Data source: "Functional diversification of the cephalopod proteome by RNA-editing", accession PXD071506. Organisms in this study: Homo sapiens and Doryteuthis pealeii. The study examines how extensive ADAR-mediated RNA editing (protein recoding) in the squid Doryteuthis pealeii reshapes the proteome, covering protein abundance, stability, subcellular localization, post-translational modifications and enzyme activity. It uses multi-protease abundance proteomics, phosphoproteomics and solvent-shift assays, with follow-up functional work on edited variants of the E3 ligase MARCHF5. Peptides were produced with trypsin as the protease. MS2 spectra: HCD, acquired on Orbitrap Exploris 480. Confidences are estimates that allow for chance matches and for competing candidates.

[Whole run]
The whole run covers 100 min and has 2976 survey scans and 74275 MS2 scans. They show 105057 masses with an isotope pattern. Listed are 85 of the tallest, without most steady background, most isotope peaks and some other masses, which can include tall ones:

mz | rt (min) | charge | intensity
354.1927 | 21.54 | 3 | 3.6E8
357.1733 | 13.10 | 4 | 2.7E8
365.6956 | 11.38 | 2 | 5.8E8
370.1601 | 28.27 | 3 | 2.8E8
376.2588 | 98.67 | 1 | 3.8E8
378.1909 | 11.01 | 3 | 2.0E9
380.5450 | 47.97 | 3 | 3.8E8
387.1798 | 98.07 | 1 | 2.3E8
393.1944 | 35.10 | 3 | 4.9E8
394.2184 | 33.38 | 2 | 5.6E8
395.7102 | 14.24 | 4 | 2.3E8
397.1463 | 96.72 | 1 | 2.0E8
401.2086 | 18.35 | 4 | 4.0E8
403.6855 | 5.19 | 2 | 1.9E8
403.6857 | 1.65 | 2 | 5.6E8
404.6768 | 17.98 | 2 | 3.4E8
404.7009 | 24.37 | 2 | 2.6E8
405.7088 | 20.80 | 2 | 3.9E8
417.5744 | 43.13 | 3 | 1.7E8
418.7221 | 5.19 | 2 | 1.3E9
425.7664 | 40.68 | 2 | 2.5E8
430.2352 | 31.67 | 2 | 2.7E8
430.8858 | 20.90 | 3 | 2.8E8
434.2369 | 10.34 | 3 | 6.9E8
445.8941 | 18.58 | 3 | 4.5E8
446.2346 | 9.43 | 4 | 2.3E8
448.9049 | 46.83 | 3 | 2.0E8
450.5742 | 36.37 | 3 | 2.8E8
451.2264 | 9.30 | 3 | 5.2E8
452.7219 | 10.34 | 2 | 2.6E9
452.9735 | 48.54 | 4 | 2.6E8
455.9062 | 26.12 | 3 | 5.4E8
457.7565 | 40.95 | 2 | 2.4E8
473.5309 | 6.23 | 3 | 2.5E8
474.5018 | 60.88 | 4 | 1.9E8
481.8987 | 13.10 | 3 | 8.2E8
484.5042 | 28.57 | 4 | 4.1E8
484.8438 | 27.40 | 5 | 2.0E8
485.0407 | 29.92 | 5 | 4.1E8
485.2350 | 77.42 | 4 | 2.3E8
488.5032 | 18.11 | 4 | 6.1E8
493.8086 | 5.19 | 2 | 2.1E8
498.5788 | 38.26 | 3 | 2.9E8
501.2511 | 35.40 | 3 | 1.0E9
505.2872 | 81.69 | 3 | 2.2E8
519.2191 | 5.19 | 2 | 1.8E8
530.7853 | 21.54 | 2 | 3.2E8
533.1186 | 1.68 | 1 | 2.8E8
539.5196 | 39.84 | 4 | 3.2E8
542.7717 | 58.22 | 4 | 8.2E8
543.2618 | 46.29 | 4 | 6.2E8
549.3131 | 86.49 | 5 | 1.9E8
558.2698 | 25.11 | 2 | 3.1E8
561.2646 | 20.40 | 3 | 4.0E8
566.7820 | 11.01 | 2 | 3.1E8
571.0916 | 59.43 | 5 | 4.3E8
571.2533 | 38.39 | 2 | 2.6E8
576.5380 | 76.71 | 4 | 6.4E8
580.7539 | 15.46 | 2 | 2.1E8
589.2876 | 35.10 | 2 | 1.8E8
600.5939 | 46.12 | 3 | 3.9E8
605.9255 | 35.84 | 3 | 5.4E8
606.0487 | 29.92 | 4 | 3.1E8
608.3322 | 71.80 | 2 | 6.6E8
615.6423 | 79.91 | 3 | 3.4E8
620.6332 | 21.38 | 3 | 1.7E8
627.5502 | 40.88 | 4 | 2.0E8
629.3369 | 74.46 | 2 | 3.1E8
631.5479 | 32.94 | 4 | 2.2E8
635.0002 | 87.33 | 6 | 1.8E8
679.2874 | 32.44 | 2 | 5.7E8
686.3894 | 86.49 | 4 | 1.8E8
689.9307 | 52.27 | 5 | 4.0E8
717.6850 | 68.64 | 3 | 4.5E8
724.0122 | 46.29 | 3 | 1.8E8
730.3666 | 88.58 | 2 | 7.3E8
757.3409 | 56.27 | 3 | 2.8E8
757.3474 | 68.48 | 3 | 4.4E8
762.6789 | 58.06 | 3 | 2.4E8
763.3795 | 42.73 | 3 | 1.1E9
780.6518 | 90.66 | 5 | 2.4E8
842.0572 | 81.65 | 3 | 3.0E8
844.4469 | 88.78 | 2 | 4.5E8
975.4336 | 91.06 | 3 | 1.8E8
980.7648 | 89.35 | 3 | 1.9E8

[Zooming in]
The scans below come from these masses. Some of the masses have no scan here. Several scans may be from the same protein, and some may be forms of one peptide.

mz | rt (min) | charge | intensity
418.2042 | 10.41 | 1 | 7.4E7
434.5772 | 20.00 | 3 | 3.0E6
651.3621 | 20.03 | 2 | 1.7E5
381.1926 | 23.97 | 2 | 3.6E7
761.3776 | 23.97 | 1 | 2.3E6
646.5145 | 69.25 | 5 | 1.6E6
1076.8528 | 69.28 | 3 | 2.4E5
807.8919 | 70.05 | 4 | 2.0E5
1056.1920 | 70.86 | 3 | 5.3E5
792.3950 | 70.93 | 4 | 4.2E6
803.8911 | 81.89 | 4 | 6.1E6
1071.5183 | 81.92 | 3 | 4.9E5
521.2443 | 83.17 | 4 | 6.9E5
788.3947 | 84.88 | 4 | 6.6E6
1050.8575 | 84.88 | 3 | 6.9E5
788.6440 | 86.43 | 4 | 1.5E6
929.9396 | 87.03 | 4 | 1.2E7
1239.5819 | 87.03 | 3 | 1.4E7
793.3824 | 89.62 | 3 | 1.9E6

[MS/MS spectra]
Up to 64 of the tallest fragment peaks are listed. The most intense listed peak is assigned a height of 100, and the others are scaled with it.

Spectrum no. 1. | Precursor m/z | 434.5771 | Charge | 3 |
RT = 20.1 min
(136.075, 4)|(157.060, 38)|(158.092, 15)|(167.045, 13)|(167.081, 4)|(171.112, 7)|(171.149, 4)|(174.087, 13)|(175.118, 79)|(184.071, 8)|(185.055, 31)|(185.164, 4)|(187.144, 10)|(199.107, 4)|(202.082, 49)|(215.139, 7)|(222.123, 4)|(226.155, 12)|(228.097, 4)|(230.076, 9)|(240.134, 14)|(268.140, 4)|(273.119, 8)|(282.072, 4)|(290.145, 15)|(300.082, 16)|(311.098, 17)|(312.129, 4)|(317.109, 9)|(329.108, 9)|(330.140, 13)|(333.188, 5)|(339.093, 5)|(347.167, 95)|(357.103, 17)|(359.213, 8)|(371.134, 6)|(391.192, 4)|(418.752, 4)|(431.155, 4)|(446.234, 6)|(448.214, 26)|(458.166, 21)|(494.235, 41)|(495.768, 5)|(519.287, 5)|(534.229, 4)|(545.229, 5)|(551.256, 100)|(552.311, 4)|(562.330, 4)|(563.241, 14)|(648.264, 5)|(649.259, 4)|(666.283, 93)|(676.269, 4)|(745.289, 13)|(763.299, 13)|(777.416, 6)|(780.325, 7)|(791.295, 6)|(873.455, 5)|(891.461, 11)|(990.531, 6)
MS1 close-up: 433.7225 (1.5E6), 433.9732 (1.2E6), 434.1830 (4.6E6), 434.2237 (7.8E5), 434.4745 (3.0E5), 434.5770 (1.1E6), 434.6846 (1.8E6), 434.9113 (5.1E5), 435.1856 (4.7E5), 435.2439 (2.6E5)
What each peak is: 158.092 is y1-NH3+, 171.112 is a2+, 175.118 is y1+, 199.107 is b2+, 333.188 is y3+, 446.234 is y8++, 495.768 is y9++, 552.311 is y10++, 562.330 is y5+, 777.416 is y7+, 873.455 is y8-H2O+, 891.461 is y8+, 990.531 is y9+
Leading candidate: PTLVNSQTKGTR
Chance of being right: 98%

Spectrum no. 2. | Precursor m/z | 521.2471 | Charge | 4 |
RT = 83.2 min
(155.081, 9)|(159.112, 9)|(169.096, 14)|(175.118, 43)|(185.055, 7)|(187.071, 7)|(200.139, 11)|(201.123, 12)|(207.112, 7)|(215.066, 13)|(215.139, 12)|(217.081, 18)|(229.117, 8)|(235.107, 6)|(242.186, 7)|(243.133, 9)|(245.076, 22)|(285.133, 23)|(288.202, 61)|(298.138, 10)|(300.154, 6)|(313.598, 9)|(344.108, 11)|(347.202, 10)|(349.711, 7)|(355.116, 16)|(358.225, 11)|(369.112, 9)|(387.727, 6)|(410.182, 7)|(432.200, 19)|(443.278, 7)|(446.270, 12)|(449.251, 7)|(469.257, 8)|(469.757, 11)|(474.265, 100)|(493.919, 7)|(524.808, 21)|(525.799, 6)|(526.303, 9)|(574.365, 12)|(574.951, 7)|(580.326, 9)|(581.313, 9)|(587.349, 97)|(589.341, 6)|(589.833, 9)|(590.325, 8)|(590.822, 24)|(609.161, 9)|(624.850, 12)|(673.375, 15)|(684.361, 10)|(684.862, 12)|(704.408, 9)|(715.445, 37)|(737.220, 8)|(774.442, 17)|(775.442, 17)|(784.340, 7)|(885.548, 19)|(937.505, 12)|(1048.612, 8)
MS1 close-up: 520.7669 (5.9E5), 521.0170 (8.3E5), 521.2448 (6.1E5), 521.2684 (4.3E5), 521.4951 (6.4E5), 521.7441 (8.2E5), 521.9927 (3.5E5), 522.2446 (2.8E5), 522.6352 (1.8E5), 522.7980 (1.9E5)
What each peak is: 175.118 is y1+, 347.202 is y3+, 387.727 is y7++, 446.270 is y4+, 469.257 is y8++, 469.757 is y8++ M+1, 525.799 is y9++, 526.303 is y9++ M+1, 574.365 is y5+, 581.313 is y10-H2O++, 590.325 is y10++, 590.822 is y10++ M+1, 774.442 is y7+, 775.442 is y7+ M+1, 937.505 is y8+
Leading candidate: FGFPEGS[Phospho]VELYAEKVATR via the M+2 peak
Chance of being right: 90%

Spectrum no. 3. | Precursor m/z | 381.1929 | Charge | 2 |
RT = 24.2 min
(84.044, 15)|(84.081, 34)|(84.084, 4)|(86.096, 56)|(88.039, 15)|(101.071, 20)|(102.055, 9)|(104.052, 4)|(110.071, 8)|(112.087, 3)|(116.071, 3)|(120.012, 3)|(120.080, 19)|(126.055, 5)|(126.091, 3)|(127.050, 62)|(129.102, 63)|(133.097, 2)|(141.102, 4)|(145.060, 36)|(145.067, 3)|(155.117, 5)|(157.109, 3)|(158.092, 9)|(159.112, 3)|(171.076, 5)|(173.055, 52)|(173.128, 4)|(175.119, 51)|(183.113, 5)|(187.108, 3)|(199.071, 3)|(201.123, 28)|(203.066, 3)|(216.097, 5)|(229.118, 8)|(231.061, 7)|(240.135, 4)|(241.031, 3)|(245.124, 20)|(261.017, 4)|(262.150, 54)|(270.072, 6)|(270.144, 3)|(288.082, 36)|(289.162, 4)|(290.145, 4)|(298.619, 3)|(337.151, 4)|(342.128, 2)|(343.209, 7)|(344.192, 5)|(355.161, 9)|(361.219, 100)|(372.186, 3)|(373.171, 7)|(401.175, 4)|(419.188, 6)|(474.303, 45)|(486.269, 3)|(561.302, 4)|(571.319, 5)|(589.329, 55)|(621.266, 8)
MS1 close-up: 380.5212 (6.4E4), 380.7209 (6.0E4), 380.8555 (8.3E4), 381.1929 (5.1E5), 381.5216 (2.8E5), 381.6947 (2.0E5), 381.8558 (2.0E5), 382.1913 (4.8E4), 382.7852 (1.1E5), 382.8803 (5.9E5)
What each peak is: 86.096 is imm. L/I, 88.039 is imm. D, 112.087 is imm. R-NH3, 145.060 is a2+, 157.109 is y1-H2O+, 158.092 is y1-NH3+, 159.112 is internal VS-CO, 173.055 is b2+, 175.119 is y1+, 187.108 is internal VS, 201.123 is internal DL-CO, 203.066 is internal DD-CO, 229.118 is internal DL, 231.061 is internal DD, 245.124 is y2-NH3+, 262.150 is y2+, 270.072 is b3-H2O+, 288.082 is b3+, 343.209 is y3-H2O+, 344.192 is y3-NH3+, 361.219 is y3+, 372.186 is precursor-H2O++, 474.303 is y4+, 571.319 is y5-H2O+, 589.329 is y5+
Leading candidate: GDDLVSR
Chance of being right: 99%

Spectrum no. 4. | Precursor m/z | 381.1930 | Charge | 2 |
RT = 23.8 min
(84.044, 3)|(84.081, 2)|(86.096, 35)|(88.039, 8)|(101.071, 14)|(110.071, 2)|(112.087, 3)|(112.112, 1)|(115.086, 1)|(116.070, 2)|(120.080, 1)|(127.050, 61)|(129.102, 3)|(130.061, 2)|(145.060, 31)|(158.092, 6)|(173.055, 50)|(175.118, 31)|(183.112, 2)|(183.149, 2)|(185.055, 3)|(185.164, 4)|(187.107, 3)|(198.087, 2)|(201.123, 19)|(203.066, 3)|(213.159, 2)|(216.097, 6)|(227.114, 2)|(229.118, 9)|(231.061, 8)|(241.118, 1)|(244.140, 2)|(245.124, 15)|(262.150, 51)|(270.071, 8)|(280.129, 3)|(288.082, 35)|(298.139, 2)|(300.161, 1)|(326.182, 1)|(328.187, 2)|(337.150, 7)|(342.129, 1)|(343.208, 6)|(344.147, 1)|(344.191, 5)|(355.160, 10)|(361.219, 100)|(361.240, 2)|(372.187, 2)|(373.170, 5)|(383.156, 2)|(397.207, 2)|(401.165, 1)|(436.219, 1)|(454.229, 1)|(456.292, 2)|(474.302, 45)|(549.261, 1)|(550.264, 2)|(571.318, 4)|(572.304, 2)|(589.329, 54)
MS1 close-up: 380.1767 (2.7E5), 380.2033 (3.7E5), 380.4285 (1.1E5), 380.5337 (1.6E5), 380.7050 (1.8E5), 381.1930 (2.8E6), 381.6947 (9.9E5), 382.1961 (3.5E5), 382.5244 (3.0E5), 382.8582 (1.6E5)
Same precursor as scan 3 and at about the same time. Recurring here: scan 3's b2+, b3+, y1+, y2+, y3+, y4+ and y5+.
What each peak is: 86.096 is imm. L/I, 88.039 is imm. D, 112.087 is imm. R-NH3, 145.060 is a2+, 158.092 is y1-NH3+, 173.055 is b2+, 175.118 is y1+, 185.164 is internal LV-CO, 187.107 is internal VS, 201.123 is internal DL-CO, 203.066 is internal DD-CO, 213.159 is internal LV, 229.118 is internal DL, 231.061 is internal DD, 244.140 is y2-H2O+, 245.124 is y2-NH3+, 262.150 is y2+, 270.071 is b3-H2O+, 288.082 is b3+, 328.187 is internal DLV, 343.208 is y3-H2O+, 344.147 is internal DDL, 344.191 is y3-NH3+, 361.219 is y3+, 372.187 is precursor-H2O++, 373.170 is a4+, 383.156 is b4-H2O+, 401.165 is b4+, 456.292 is y4-H2O+, 474.302 is y4+, 571.318 is y5-H2O+, 572.304 is y5-NH3+, 589.329 is y5+
Leading candidate: GDDLVSR
Chance of being right: 99%

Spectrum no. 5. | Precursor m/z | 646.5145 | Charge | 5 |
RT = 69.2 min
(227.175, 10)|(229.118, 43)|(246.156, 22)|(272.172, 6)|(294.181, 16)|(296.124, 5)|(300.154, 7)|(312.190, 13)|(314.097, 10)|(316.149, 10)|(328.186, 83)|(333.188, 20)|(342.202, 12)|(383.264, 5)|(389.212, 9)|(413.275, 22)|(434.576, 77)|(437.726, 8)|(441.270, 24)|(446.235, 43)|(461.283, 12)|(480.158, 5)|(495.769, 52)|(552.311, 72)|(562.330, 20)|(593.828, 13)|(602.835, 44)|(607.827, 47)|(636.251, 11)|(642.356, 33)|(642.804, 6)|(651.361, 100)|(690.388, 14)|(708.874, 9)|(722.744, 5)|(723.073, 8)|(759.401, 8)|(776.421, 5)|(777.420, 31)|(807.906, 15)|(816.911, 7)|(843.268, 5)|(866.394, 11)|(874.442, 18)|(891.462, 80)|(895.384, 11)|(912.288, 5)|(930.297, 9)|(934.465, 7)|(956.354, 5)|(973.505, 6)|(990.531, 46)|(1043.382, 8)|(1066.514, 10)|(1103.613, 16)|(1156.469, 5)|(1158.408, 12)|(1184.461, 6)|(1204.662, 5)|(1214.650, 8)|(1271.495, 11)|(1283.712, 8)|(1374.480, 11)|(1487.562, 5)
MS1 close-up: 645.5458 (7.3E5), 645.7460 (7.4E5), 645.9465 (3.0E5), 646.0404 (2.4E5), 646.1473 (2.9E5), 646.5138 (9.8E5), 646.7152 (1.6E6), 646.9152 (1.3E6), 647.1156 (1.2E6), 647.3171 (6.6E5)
Against scan 1, this peptide measures about 1926.83 Da heavier. Recurring here: that scan's y3+, y5+, y7+, y8+, y8++, y9+, y9++ and y10++.
What each peak is: 227.175 is internal II, 229.118 is internal DI, 294.181 is internal PTL-H2O, 312.190 is internal PTL, 316.149 is internal SLD, 328.186 is b3+, 333.188 is y3+, 342.202 is internal DII, 389.212 is y7++, 413.275 is a4+, 434.576 is y12+++, 437.726 is y8-NH3++, 441.270 is b4+, 446.235 is y8++, 461.283 is y4+, 480.158 is internal C[Cysteinyl]EK, 495.769 is y9++, 552.311 is y10++, 562.330 is y5+, 593.828 is y11-H2O++, 602.835 is y11++, 642.356 is y12-H2O++, 651.361 is y12++, 690.388 is y6+, 708.874 is y13++, 759.401 is y14++, 777.420 is y7+, 807.906 is y15-H2O++, 816.911 is y15++, 874.442 is y8-NH3+, 891.462 is y8+, 973.505 is y9-NH3+, 990.531 is y9+, 1103.613 is y10+, 1204.662 is y11+, 1283.712 is y12-H2O+
Leading candidate: LVDIIC[Cysteinyl]EKM[Oxidation]SESLDTDPTLVNSQTKGTR
Chance of being right: 75%

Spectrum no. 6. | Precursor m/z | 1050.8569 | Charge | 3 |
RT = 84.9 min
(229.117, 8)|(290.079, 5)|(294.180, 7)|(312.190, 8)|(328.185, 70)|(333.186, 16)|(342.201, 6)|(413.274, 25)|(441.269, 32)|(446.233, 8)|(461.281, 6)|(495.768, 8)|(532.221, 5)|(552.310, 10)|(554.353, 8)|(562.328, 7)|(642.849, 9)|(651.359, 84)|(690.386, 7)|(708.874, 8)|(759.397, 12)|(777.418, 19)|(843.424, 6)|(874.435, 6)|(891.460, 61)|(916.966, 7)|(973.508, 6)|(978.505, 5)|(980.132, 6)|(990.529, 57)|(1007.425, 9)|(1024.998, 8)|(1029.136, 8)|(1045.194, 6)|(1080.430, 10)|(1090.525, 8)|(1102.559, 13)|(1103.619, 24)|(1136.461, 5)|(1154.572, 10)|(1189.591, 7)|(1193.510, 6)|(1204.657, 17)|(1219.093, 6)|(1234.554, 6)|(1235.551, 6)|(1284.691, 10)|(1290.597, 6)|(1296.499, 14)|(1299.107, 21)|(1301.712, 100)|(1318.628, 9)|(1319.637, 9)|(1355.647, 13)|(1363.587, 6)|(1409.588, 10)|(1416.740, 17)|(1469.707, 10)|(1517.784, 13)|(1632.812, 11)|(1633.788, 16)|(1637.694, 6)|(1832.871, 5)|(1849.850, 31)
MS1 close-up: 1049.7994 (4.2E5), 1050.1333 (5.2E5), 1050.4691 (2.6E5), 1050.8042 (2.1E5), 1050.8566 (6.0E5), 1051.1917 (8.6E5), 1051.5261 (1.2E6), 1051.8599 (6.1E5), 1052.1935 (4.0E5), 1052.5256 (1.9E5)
Against scan 1, the neutral mass is about 1848.84 Da heavier. The peaks in common include that scan's y3+, y5+, y7+, y8+, y8++, y9+, y9++ and y10++.
What each peak is: 229.117 is internal DI, 290.079 is internal C[Carbamidomethyl]E, 294.180 is internal PTL-H2O, 312.190 is internal PTL, 328.185 is b3+, 333.186 is y3+, 342.201 is internal DII, 413.274 is a4+, 441.269 is b4+, 446.233 is y8++, 461.281 is y4+, 495.768 is y9++, 552.310 is y10++, 554.353 is b5+, 562.328 is y5+, 642.849 is y12-NH3++, 651.359 is y12++, 690.386 is y6+, 708.874 is y13++, 759.397 is y14++, 777.418 is y7+, 843.424 is b7+, 874.435 is y8-NH3+, 891.460 is y8+, 916.966 is y17++, 973.508 is y9-NH3+, 980.132 is y26+++, 990.529 is y9+, 1024.998 is y19++, 1090.525 is y20++, 1102.559 is b9+, 1103.619 is y10+, 1154.572 is y21++, 1189.591 is b10+, 1204.657 is y11+, 1219.093 is y22++, 1284.691 is y12-NH3+, 1290.597 is y23-NH3++, 1299.107 is y23++, 1301.712 is y12+, 1318.628 is b11+, 1319.637 is b11+ M+1, 1355.647 is y24++, 1416.740 is y13+, 1469.707 is y26++, 1517.784 is y14+, 1632.812 is y15+, 1633.788 is b14+, 1849.850 is b16+
Leading candidate: LVDIIC[Carbamidomethyl]EKMSESLDTDPTLVNSQTKGTR
Chance of being right: 99%

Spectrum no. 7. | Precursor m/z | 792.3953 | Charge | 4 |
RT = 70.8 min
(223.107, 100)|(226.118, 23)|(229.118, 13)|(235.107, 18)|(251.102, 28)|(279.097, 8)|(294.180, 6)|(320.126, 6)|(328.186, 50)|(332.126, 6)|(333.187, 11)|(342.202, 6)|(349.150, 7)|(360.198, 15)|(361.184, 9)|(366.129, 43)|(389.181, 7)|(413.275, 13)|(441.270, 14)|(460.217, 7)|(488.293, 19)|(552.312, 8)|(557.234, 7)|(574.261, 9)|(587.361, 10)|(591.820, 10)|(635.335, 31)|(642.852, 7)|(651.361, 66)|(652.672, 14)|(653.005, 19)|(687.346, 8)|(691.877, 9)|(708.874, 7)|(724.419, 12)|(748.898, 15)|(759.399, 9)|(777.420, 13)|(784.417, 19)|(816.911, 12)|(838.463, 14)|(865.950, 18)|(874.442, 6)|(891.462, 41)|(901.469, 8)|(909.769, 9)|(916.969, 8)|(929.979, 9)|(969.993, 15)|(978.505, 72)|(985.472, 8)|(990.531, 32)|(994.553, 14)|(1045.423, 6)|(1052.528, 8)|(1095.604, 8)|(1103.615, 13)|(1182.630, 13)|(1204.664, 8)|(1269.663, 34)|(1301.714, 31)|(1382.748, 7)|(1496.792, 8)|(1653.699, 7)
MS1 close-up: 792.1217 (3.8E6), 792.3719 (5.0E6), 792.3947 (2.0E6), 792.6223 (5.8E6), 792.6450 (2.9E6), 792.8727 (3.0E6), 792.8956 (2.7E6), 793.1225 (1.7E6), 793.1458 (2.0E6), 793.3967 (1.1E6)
Compared with scan 6, this peptide measures about 16.00 Da heavier. Recurring here: that scan's y10+, y10++, y11+, y12+, y12++, y13++, y14++ and y17++. Moved by the same mass, divided by the ion's charge: scan 6's y26+++ to 985.472.
What each peak is: 328.186 is b3+, 333.187 is y3+, 342.202 is internal DII, 413.275 is a4+, 441.270 is b4+, 552.312 is y10++, 642.852 is y12-NH3++, 651.361 is y12++, 708.874 is y13++, 759.399 is y14++, 777.420 is y7+, 816.911 is y15++, 874.442 is y8-NH3+, 891.462 is y8+, 916.969 is y17++, 985.472 is y26+++, 990.531 is y9+, 1103.615 is y10+, 1204.664 is y11+, 1301.714 is y12+
Leading candidate: LVDIIC[Carbamidomethyl]EKM[Oxidation]SESLDTDPTLVNSQTKGTR
Chance of being right: 99%

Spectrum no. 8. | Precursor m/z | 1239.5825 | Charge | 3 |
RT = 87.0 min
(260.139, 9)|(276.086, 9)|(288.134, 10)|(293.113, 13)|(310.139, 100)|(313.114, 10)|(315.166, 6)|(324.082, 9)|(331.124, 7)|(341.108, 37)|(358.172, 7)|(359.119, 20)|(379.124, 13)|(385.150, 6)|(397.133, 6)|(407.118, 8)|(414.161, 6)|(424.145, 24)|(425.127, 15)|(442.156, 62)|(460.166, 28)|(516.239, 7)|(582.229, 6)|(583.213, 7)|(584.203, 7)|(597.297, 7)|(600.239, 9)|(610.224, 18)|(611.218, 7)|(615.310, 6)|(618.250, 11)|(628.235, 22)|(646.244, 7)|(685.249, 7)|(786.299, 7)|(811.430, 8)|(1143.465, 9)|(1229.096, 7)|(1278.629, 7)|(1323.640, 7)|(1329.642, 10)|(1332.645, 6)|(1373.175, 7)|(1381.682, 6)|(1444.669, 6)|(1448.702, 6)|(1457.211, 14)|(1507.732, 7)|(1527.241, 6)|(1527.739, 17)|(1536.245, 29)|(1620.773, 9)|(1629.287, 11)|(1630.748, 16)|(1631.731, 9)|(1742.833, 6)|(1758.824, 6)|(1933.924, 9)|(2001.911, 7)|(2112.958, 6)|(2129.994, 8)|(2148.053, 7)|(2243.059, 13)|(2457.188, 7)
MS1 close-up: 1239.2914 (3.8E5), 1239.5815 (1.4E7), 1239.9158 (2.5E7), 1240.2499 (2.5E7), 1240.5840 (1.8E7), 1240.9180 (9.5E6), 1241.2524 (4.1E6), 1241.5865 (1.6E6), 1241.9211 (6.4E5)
What each peak is: 260.139 is internal TW-CO, 288.134 is internal TW, 293.113 is y2-NH3+, 310.139 is y2+, 315.166 is internal EKG, 331.124 is a3+, 341.108 is b3-H2O+, 358.172 is internal GSNV, 359.119 is b3+, 442.156 is b4-H2O+, 460.166 is b4+, 618.250 is a5+, 628.235 is b5-H2O+, 646.244 is b5+, 786.299 is b7-H2O+, 1143.465 is b11-H2O+, 1229.096 is y21++, 1278.629 is y22++, 1329.642 is y11+, 1444.669 is y12+, 1448.702 is y26-NH3++, 1457.211 is y26++, 1507.732 is y27++, 1527.241 is y28-H2O++, 1527.739 is y28-NH3++, 1536.245 is y28++, 1620.773 is y29-NH3++, 1629.287 is y29++, 1758.824 is y15+, 2001.911 is y17+, 2112.958 is y18-NH3+, 2243.059 is y19+, 2457.188 is y21+
Leading candidate: ENDTWGTGSNVVTILQNEKGEDKANYTQNTVYQ
Chance of being right: 90%

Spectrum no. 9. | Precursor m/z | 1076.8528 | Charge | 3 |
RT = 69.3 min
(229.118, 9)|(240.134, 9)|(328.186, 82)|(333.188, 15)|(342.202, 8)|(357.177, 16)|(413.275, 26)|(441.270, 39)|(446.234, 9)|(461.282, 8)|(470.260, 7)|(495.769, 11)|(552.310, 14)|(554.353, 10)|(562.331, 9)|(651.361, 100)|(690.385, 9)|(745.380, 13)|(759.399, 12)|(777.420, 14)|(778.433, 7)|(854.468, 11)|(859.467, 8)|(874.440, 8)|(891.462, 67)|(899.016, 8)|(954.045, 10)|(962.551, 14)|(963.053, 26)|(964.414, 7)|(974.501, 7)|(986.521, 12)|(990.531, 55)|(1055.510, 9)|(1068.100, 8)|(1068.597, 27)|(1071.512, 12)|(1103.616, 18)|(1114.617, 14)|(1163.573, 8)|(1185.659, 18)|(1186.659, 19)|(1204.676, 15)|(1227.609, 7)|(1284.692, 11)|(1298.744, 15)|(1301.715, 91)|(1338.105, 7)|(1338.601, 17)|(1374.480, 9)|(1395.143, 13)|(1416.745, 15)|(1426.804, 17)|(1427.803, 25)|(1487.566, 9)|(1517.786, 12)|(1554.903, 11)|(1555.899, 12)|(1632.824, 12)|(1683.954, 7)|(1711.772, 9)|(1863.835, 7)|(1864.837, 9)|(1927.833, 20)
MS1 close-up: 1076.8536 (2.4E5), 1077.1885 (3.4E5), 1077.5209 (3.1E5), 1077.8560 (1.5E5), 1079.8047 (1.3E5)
Compared with scan 7, the neutral mass is about 61.98 Da heavier. The peaks in common include scan 7's y7+, y8+, y9+, y10+, y10++, y12+, y12++ and y14++.
What each peak is: 229.118 is internal DI, 328.186 is b3+, 333.188 is y3+, 342.202 is internal DII, 413.275 is a4+, 441.270 is b4+, 446.234 is y8++, 461.282 is y4+, 495.769 is y9++, 552.310 is y10++, 554.353 is b5+, 562.331 is y5+, 651.361 is y12++, 690.385 is y6+, 759.399 is y14++, 777.420 is y7+, 874.440 is y8-NH3+, 891.462 is y8+, 964.414 is b16++, 990.531 is y9+, 1103.616 is y10+, 1186.659 is y11-H2O+, 1284.692 is y12-NH3+, 1301.715 is y12+, 1338.105 is y23++, 1338.601 is y23++ M+1, 1416.745 is y13+, 1517.786 is y14+, 1632.824 is y15+, 1863.835 is b16-CH4SO+, 1864.837 is b16-CH4SO+ M+1, 1927.833 is b16+
Leading candidate: LVDIIC[Cysteinyl]EKM[Oxidation]SESLDTDPTLVNSQTKGTR
Chance of being right: 80%

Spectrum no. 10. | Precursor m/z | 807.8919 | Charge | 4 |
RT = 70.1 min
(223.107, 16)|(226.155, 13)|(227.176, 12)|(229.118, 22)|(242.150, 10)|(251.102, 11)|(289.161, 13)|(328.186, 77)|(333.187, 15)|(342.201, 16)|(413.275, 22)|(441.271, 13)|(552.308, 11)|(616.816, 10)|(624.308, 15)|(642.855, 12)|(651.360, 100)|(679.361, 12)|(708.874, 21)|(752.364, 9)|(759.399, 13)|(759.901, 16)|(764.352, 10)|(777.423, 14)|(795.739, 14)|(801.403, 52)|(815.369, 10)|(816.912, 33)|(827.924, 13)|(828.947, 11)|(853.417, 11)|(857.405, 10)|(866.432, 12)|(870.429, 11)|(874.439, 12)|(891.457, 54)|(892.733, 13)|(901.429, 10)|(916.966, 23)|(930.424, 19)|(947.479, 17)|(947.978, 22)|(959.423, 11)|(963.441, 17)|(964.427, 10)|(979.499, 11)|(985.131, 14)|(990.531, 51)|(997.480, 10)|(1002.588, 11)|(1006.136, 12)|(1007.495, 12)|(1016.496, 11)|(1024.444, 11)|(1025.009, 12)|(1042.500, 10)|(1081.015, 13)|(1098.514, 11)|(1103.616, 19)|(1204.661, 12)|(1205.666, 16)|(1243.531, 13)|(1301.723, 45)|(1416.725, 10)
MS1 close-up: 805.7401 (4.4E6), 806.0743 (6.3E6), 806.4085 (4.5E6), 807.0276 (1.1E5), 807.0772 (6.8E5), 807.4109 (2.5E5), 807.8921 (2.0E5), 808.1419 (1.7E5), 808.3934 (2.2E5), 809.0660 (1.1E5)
Against scan 7, the neutral mass is about 61.99 Da heavier. The peaks in common include scan 7's y10++, y11+, y12+, y12++, y13++, y14++, y15++ and y17++. Shifted by that mass, divided by the ion's charge: that scan's y26+++ to 1006.136.
What each peak is: 227.176 is internal II, 229.118 is internal DI, 328.186 is b3+, 333.187 is y3+, 342.201 is internal DII, 413.275 is a4+, 441.271 is b4+, 552.308 is y10++, 642.855 is y12-NH3++, 651.360 is y12++, 708.874 is y13++, 759.399 is y14++, 759.901 is y14++ M+1, 777.423 is y7+, 816.912 is y15++, 874.439 is y8-NH3+, 891.457 is y8+, 916.966 is y17++, 964.427 is b16++, 985.131 is b26+++, 990.531 is y9+, 1006.136 is y26+++, 1025.009 is y19++, 1098.514 is y20++, 1103.616 is y10+, 1204.661 is y11+, 1205.666 is y11+ M+1, 1301.723 is y12+
Leading candidate: LVDIIC[Cysteinyl]EKM[Oxidation]SESLDTDPTLVNSQTKGTR
Chance of being right: 85%

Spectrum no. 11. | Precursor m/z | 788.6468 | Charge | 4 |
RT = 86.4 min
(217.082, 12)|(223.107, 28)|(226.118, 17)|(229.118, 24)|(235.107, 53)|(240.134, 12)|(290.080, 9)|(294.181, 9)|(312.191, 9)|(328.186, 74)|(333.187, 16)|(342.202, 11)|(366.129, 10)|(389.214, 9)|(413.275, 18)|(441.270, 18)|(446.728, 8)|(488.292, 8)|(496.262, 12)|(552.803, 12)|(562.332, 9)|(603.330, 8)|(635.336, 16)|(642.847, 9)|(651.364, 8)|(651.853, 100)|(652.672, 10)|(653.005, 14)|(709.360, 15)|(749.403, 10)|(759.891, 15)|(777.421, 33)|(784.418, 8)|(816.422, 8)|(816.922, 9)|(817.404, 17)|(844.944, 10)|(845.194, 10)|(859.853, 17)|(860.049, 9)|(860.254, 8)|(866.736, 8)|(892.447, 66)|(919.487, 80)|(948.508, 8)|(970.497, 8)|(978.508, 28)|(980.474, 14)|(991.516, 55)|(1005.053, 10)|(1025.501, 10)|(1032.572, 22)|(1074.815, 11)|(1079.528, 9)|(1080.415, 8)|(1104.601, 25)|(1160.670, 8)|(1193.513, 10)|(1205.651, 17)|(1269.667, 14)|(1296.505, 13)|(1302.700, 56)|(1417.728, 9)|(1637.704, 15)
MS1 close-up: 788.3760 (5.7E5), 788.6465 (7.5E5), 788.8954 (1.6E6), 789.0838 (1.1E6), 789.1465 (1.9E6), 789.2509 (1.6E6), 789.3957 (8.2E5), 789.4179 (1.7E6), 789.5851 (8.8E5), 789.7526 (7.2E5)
Compared with scan 6, this peptide measures about 1.01 Da heavier. The peaks in common include that scan's b3+, b4+, y3+, y5+ and y7+. Shifted by that mass, divided by the ion's charge: scan 6's y8++ to 446.728, y9+ to 991.516, y9++ to 496.262, y10++ to 552.803, y11+ to 1205.651.
What each peak is: 217.082 is internal SE, 229.118 is internal DI, 290.080 is internal C[Carbamidomethyl]E, 294.181 is internal PTL-H2O, 312.191 is internal PTL, 328.186 is b3+, 333.187 is y3+, 342.202 is internal DII, 389.214 is y7++, 413.275 is a4+, 441.270 is b4+, 446.728 is y8++, 496.262 is y9++, 552.803 is y10++, 562.332 is y5+, 603.330 is y11++, 642.847 is y12-H2O++, 651.853 is y12++, 777.421 is y7+, 866.736 is y23+++, 892.447 is y8+, 980.474 is y26+++, 991.516 is y9+, 1025.501 is y19++, 1104.601 is y10+, 1205.651 is y11+, 1302.700 is y12+, 1417.728 is y13+
Leading candidate: LVDIIC[Carbamidomethyl]EKMSESLDTDPTLVN[Deamidated]SQTKGTR
Chance of being right: 90%

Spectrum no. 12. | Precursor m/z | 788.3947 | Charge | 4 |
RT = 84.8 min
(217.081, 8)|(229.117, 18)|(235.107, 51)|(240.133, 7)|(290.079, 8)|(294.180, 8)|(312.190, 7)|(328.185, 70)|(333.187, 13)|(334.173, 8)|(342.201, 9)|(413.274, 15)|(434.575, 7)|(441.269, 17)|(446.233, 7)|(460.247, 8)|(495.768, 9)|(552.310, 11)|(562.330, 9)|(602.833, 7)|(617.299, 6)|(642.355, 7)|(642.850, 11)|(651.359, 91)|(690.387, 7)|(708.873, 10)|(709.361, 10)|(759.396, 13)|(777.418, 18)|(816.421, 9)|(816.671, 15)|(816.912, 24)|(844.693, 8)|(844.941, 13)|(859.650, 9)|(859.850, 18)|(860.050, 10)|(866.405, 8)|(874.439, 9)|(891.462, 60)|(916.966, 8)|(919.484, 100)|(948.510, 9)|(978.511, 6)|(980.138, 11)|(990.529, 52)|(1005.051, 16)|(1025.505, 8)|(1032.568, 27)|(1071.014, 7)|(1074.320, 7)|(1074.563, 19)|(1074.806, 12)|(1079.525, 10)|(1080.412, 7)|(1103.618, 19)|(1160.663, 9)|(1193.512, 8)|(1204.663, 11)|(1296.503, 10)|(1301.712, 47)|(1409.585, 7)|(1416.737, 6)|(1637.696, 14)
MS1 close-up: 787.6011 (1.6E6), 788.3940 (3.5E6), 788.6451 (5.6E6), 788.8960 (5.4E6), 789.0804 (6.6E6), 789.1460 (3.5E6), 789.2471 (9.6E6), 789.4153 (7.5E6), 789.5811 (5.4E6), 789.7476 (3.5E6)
Same neutral mass as scan 6, at another charge and at about the same time. The peaks in common include scan 6's y11+, y12+, y12++, y13+, y13++, y14++, y17++ and y26+++.
What each peak is: 217.081 is internal SE, 229.117 is internal DI, 290.079 is internal C[Carbamidomethyl]E, 294.180 is internal PTL-H2O, 312.190 is internal PTL, 328.185 is b3+, 333.187 is y3+, 342.201 is internal DII, 413.274 is a4+, 434.575 is y12+++, 441.269 is b4+, 446.233 is y8++, 495.768 is y9++, 552.310 is y10++, 562.330 is y5+, 602.833 is y11++, 642.355 is y12-H2O++, 642.850 is y12-NH3++, 651.359 is y12++, 690.387 is y6+, 708.873 is y13++, 759.396 is y14++, 777.418 is y7+, 816.912 is y15++, 866.405 is y23+++, 874.439 is y8-NH3+, 891.462 is y8+, 916.966 is y17++, 980.138 is y26+++, 990.529 is y9+, 1103.618 is y10+, 1204.663 is y11+, 1301.712 is y12+, 1416.737 is y13+
Leading candidate: LVDIIC[Carbamidomethyl]EKMSESLDTDPTLVNSQTKGTR
Chance of being right: 99%

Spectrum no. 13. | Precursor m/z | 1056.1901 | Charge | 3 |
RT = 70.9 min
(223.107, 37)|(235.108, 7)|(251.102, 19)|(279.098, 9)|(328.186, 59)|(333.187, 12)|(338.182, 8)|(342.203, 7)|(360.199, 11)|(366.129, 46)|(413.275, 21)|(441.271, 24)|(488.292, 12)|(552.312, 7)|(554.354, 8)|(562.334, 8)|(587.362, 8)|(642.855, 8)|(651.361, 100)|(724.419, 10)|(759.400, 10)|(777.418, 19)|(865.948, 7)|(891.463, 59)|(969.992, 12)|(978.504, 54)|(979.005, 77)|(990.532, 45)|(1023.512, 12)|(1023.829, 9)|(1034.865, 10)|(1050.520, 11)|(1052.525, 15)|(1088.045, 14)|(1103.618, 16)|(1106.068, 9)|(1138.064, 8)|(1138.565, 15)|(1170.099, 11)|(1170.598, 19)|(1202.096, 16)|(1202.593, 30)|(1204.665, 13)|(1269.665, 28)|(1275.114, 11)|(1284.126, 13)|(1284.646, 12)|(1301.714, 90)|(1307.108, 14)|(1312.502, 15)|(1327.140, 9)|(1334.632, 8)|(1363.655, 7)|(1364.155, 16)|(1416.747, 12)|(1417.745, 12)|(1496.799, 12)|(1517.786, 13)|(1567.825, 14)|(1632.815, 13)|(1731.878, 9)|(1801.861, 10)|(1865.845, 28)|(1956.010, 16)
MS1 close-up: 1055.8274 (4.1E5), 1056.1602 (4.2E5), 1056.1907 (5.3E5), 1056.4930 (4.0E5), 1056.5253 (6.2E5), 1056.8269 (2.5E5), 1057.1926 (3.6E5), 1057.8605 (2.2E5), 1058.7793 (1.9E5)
The same neutral mass as scan 7, in a different charge state and at about the same time. Recurring here: that scan's y8+, y9+, y10+, y10++, y11+, y12+, y12++ and y14++.
What each peak is: 328.186 is b3+, 333.187 is y3+, 342.203 is internal DII, 413.275 is a4+, 441.271 is b4+, 552.312 is y10++, 554.354 is b5+, 562.334 is y5+, 642.855 is y12-NH3++, 651.361 is y12++, 759.400 is y14++, 777.418 is y7+, 891.463 is y8+, 990.532 is y9+, 1050.520 is precursor-NH3+++, 1103.618 is y10+, 1138.565 is b20++, 1204.665 is y11+, 1275.114 is y23-CH4SO++, 1301.714 is y12+, 1307.108 is y23++, 1334.632 is b11+, 1363.655 is y24++, 1364.155 is y24++ M+1, 1416.747 is y13+, 1417.745 is y13+ M+1, 1517.786 is y14+, 1632.815 is y15+, 1801.861 is b16-CH4SO+, 1865.845 is b16+
Leading candidate: LVDIIC[Carbamidomethyl]EKM[Oxidation]SESLDTDPTLVNSQTKGTR
Chance of being right: 99%

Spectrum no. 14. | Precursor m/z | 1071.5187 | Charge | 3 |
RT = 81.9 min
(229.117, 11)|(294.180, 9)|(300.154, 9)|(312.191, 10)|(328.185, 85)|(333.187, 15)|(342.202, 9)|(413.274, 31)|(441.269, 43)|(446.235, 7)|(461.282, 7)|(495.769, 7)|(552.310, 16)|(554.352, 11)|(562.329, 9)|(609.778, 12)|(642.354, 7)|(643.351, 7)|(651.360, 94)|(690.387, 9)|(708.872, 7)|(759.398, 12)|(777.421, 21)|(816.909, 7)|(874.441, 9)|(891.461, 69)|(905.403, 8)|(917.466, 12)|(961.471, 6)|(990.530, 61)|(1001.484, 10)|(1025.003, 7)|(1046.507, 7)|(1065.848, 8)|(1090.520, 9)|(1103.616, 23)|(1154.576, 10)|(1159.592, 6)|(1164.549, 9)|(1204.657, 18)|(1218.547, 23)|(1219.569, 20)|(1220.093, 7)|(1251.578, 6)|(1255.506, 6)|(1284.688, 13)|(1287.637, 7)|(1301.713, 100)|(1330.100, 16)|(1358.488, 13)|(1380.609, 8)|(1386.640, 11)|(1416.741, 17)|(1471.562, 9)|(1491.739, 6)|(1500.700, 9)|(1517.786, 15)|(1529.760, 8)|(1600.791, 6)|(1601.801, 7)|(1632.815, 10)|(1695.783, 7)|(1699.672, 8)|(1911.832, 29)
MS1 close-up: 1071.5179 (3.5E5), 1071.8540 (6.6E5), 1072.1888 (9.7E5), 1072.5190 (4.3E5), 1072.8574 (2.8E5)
Against scan 10, this peptide measures about 16.00 Da lighter. Shared peaks include scan 10's y10++, y11+, y12+, y12++, y13++, y14++, y15++ and y19++. Moved by the same mass, divided by the ion's charge: scan 10's y20++ to 1090.520.
What each peak is: 229.117 is internal DI, 294.180 is internal PTL-H2O, 312.191 is internal PTL, 328.185 is b3+, 333.187 is y3+, 342.202 is internal DII, 413.274 is a4+, 441.269 is b4+, 446.235 is y8++, 461.282 is y4+, 495.769 is y9++, 552.310 is y10++, 554.352 is b5+, 562.329 is y5+, 642.354 is y12-H2O++, 651.360 is y12++, 690.387 is y6+, 708.872 is y13++, 759.398 is y14++, 777.421 is y7+, 816.909 is y15++, 874.441 is y8-NH3+, 891.461 is y8+, 905.403 is b7+, 990.530 is y9+, 1025.003 is y19++, 1065.848 is precursor-NH3+++, 1090.520 is y20++, 1103.616 is y10+, 1154.576 is y21++, 1164.549 is b9+, 1204.657 is y11+, 1251.578 is b10+, 1284.688 is y12-NH3+, 1301.713 is y12+, 1330.100 is y23++, 1380.609 is b11+, 1386.640 is y24++, 1416.741 is y13+, 1500.700 is y26++, 1517.786 is y14+, 1632.815 is y15+, 1911.832 is b16+
Leading candidate: LVDIIC[Cysteinyl]EKMSESLDTDPTLVNSQTKGTR
Chance of being right: 90%

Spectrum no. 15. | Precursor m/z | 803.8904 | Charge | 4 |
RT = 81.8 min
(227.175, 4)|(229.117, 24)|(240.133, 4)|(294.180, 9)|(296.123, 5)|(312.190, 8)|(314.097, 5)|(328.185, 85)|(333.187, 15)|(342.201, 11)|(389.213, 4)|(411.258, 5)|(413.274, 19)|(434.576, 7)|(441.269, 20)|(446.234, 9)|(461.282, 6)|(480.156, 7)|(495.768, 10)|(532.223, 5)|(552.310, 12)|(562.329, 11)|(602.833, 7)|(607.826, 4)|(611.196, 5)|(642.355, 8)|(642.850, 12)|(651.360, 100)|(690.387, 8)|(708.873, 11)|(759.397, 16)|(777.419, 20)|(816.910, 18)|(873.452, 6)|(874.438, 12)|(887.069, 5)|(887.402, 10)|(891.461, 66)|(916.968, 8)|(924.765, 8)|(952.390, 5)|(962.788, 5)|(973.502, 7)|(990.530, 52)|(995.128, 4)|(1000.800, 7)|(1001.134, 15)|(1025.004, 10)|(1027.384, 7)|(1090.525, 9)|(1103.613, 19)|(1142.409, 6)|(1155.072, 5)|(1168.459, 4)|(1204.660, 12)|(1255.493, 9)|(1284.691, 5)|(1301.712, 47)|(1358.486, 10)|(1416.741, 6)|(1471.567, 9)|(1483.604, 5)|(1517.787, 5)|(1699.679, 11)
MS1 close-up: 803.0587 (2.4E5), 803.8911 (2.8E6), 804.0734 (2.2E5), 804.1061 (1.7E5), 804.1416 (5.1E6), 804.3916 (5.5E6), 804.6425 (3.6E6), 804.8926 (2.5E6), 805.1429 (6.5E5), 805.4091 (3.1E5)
The same neutral mass as scan 14, at another charge and at about the same time. Shared peaks include that scan's y12++, y13+, y13++, y14+, y14++, y15++, y19++ and y20++.
What each peak is: 227.175 is internal II, 229.117 is internal DI, 294.180 is internal PTL-H2O, 312.190 is internal PTL, 328.185 is b3+, 333.187 is y3+, 342.201 is internal DII, 389.213 is y7++, 411.258 is internal PTLV, 413.274 is a4+, 434.576 is y12+++, 441.269 is b4+, 446.234 is y8++, 461.282 is y4+, 480.156 is internal C[Cysteinyl]EK, 495.768 is y9++, 552.310 is y10++, 562.329 is y5+, 602.833 is y11++, 611.196 is internal C[Cysteinyl]EKM, 642.355 is y12-H2O++, 642.850 is y12-NH3++, 651.360 is y12++, 690.387 is y6+, 708.873 is y13++, 759.397 is y14++, 777.419 is y7+, 816.910 is y15++, 873.452 is y16++, 874.438 is y8-NH3+, 887.069 is y23+++, 887.402 is b7-H2O+, 891.461 is y8+, 916.968 is y17++, 924.765 is y24+++, 973.502 is y9-NH3+, 990.530 is y9+, 1000.800 is y26+++, 1001.134 is y26+++ M+1, 1025.004 is y19++, 1090.525 is y20++, 1103.613 is y10+, 1204.660 is y11+, 1284.691 is y12-NH3+, 1301.712 is y12+, 1416.741 is y13+, 1517.787 is y14+
Leading candidate: LVDIIC[Cysteinyl]EKMSESLDTDPTLVNSQTKGTR
Chance of being right: 85%

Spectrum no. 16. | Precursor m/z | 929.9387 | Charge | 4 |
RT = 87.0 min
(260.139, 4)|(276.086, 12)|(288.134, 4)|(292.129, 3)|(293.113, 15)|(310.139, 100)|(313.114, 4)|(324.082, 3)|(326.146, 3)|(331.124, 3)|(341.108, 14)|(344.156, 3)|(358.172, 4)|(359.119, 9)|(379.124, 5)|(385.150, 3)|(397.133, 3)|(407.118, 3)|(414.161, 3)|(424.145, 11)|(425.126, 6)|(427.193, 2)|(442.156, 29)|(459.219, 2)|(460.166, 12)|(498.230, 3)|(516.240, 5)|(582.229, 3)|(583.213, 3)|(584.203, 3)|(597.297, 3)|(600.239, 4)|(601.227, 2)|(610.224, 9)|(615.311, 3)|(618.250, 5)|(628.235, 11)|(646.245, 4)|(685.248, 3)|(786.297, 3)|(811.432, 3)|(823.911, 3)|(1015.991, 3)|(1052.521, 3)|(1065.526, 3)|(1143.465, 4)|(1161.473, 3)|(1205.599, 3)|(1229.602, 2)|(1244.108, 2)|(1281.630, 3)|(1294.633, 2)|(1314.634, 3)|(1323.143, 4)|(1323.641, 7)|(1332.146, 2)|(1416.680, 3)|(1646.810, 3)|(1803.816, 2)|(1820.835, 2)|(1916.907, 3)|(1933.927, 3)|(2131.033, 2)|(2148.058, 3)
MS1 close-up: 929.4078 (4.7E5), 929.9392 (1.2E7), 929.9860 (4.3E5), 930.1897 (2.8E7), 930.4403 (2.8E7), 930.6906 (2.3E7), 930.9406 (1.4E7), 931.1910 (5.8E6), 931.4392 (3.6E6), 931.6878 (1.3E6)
Same neutral mass as scan 8, at another charge and at about the same time. Shared peaks include that scan's b3+, b4+, b5+ and y2+.
What each peak is: 260.139 is internal TW-CO, 288.134 is internal TW, 292.129 is y2-H2O+, 293.113 is y2-NH3+, 310.139 is y2+, 326.146 is internal TQN-H2O, 331.124 is a3+, 341.108 is b3-H2O+, 344.156 is internal TQN, 358.172 is internal GSNV, 359.119 is b3+, 442.156 is b4-H2O+, 460.166 is b4+, 618.250 is a5+, 628.235 is b5-H2O+, 646.245 is b5+, 786.297 is b7-H2O+, 1143.465 is b11-H2O+, 1161.473 is b11+
Leading candidate: ENDTWGTGSNVVTILQNEKGEDKANYTQNTVYQ
Chance of being right: 60%

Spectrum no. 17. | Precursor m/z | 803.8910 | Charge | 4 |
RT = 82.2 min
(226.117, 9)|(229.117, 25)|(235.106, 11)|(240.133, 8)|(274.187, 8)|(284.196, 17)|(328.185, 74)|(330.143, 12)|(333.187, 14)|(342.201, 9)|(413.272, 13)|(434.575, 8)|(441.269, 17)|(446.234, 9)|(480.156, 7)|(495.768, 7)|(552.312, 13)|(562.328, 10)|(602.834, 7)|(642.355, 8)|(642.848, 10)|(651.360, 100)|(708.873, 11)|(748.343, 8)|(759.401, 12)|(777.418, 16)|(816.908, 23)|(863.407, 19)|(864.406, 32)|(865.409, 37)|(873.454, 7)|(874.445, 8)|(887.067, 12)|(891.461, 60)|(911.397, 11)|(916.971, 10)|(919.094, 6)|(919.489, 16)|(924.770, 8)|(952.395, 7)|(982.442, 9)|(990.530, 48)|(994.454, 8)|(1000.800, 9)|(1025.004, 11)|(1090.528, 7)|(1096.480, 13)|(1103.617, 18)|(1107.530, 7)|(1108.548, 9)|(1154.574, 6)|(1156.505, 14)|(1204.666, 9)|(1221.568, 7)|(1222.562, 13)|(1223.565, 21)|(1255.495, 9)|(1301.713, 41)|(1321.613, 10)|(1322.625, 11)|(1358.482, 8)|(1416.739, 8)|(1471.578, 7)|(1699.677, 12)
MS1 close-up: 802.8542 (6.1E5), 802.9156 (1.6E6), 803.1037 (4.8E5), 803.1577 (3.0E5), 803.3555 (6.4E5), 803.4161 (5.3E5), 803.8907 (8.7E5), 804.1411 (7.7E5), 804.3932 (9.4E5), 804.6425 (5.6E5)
The same neutral mass as scan 14, at another charge and at about the same time. The peaks in common include scan 14's y12++, y13+, y13++, y14++, y15++, y19++, y20++ and y21++.
What each peak is: 229.117 is internal DI, 328.185 is b3+, 333.187 is y3+, 342.201 is internal DII, 413.272 is a4+, 434.575 is y12+++, 441.269 is b4+, 446.234 is y8++, 480.156 is internal C[Cysteinyl]EK, 495.768 is y9++, 552.312 is y10++, 562.328 is y5+, 602.834 is y11++, 642.355 is y12-H2O++, 642.848 is y12-NH3++, 651.360 is y12++, 708.873 is y13++, 759.401 is y14++, 777.418 is y7+, 816.908 is y15++, 873.454 is y16++, 887.067 is y23+++, 891.461 is y8+, 916.971 is y17++, 924.770 is y24+++, 990.530 is y9+, 1000.800 is y26+++, 1025.004 is y19++, 1090.528 is y20++, 1103.617 is y10+, 1154.574 is y21++, 1204.666 is y11+, 1301.713 is y12+, 1416.739 is y13+
Leading candidate: LVDIIC[Cysteinyl]EKMSESLDTDPTLVNSQTKGTR
Chance of being right: 85%

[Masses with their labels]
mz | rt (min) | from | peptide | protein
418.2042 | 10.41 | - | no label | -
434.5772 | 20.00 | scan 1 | PTLVNSQTKGTR | Rab3 (Q25389)
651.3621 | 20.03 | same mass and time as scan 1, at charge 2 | PTLVNSQTKGTR | Rab3 (Q25389)
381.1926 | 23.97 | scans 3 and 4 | GDDLVSR | 70 kDa neurofilament protein (Q01241)
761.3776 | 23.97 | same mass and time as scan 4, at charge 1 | GDDLVSR | 70 kDa neurofilament protein (Q01241)
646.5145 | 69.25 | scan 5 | LVDIIC[Cysteinyl]EKM[Oxidation]SESLDTDPTLVNSQTKGTR (uncertain) | Rab3 (Q25389), if the peptide is right
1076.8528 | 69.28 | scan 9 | LVDIIC[Cysteinyl]EKM[Oxidation]SESLDTDPTLVNSQTKGTR (uncertain) | Rab3 (Q25389), if the peptide is right
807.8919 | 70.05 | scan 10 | LVDIIC[Cysteinyl]EKM[Oxidation]SESLDTDPTLVNSQTKGTR | Rab3 (Q25389)
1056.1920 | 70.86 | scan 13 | LVDIIC[Carbamidomethyl]EKM[Oxidation]SESLDTDPTLVNSQTKGTR | Rab3 (Q25389)
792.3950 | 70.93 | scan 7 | LVDIIC[Carbamidomethyl]EKM[Oxidation]SESLDTDPTLVNSQTKGTR | Rab3 (Q25389)
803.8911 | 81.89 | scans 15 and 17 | LVDIIC[Cysteinyl]EKMSESLDTDPTLVNSQTKGTR | Rab3 (Q25389)
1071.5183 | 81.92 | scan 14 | LVDIIC[Cysteinyl]EKMSESLDTDPTLVNSQTKGTR | Rab3 (Q25389)
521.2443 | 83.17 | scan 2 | FGFPEGS[Phospho]VELYAEKVATR via the M+2 peak | RPS3
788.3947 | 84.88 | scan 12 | LVDIIC[Carbamidomethyl]EKMSESLDTDPTLVNSQTKGTR | Rab3 (Q25389)
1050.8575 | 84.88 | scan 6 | LVDIIC[Carbamidomethyl]EKMSESLDTDPTLVNSQTKGTR | Rab3 (Q25389)
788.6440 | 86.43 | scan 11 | LVDIIC[Carbamidomethyl]EKMSESLDTDPTLVN[Deamidated]SQTKGTR | Rab3 (Q25389)
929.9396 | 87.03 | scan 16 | ENDTWGTGSNVVTILQNEKGEDKANYTQNTVYQ (uncertain) | 70 kDa neurofilament protein (Q01241), if the peptide is right
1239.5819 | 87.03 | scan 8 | ENDTWGTGSNVVTILQNEKGEDKANYTQNTVYQ | 70 kDa neurofilament protein (Q01241)
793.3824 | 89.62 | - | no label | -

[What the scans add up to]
- Scans 1, 6, 7, 10, 11, 12, 13, 14, 15 and 17: 2 peptides of Rab3 (Q25389, Doryteuthis pealeii). These scans cover residues 178-205 of its 220 residues. Scans 5 and 9 may belong here too.
- Scans 3, 4 and 8: 2 peptides of 70 kDa neurofilament protein (Q01241, Doryteuthis pealeii). These scans cover residues 576-615 of its 615 residues. Scan 16 may belong here too.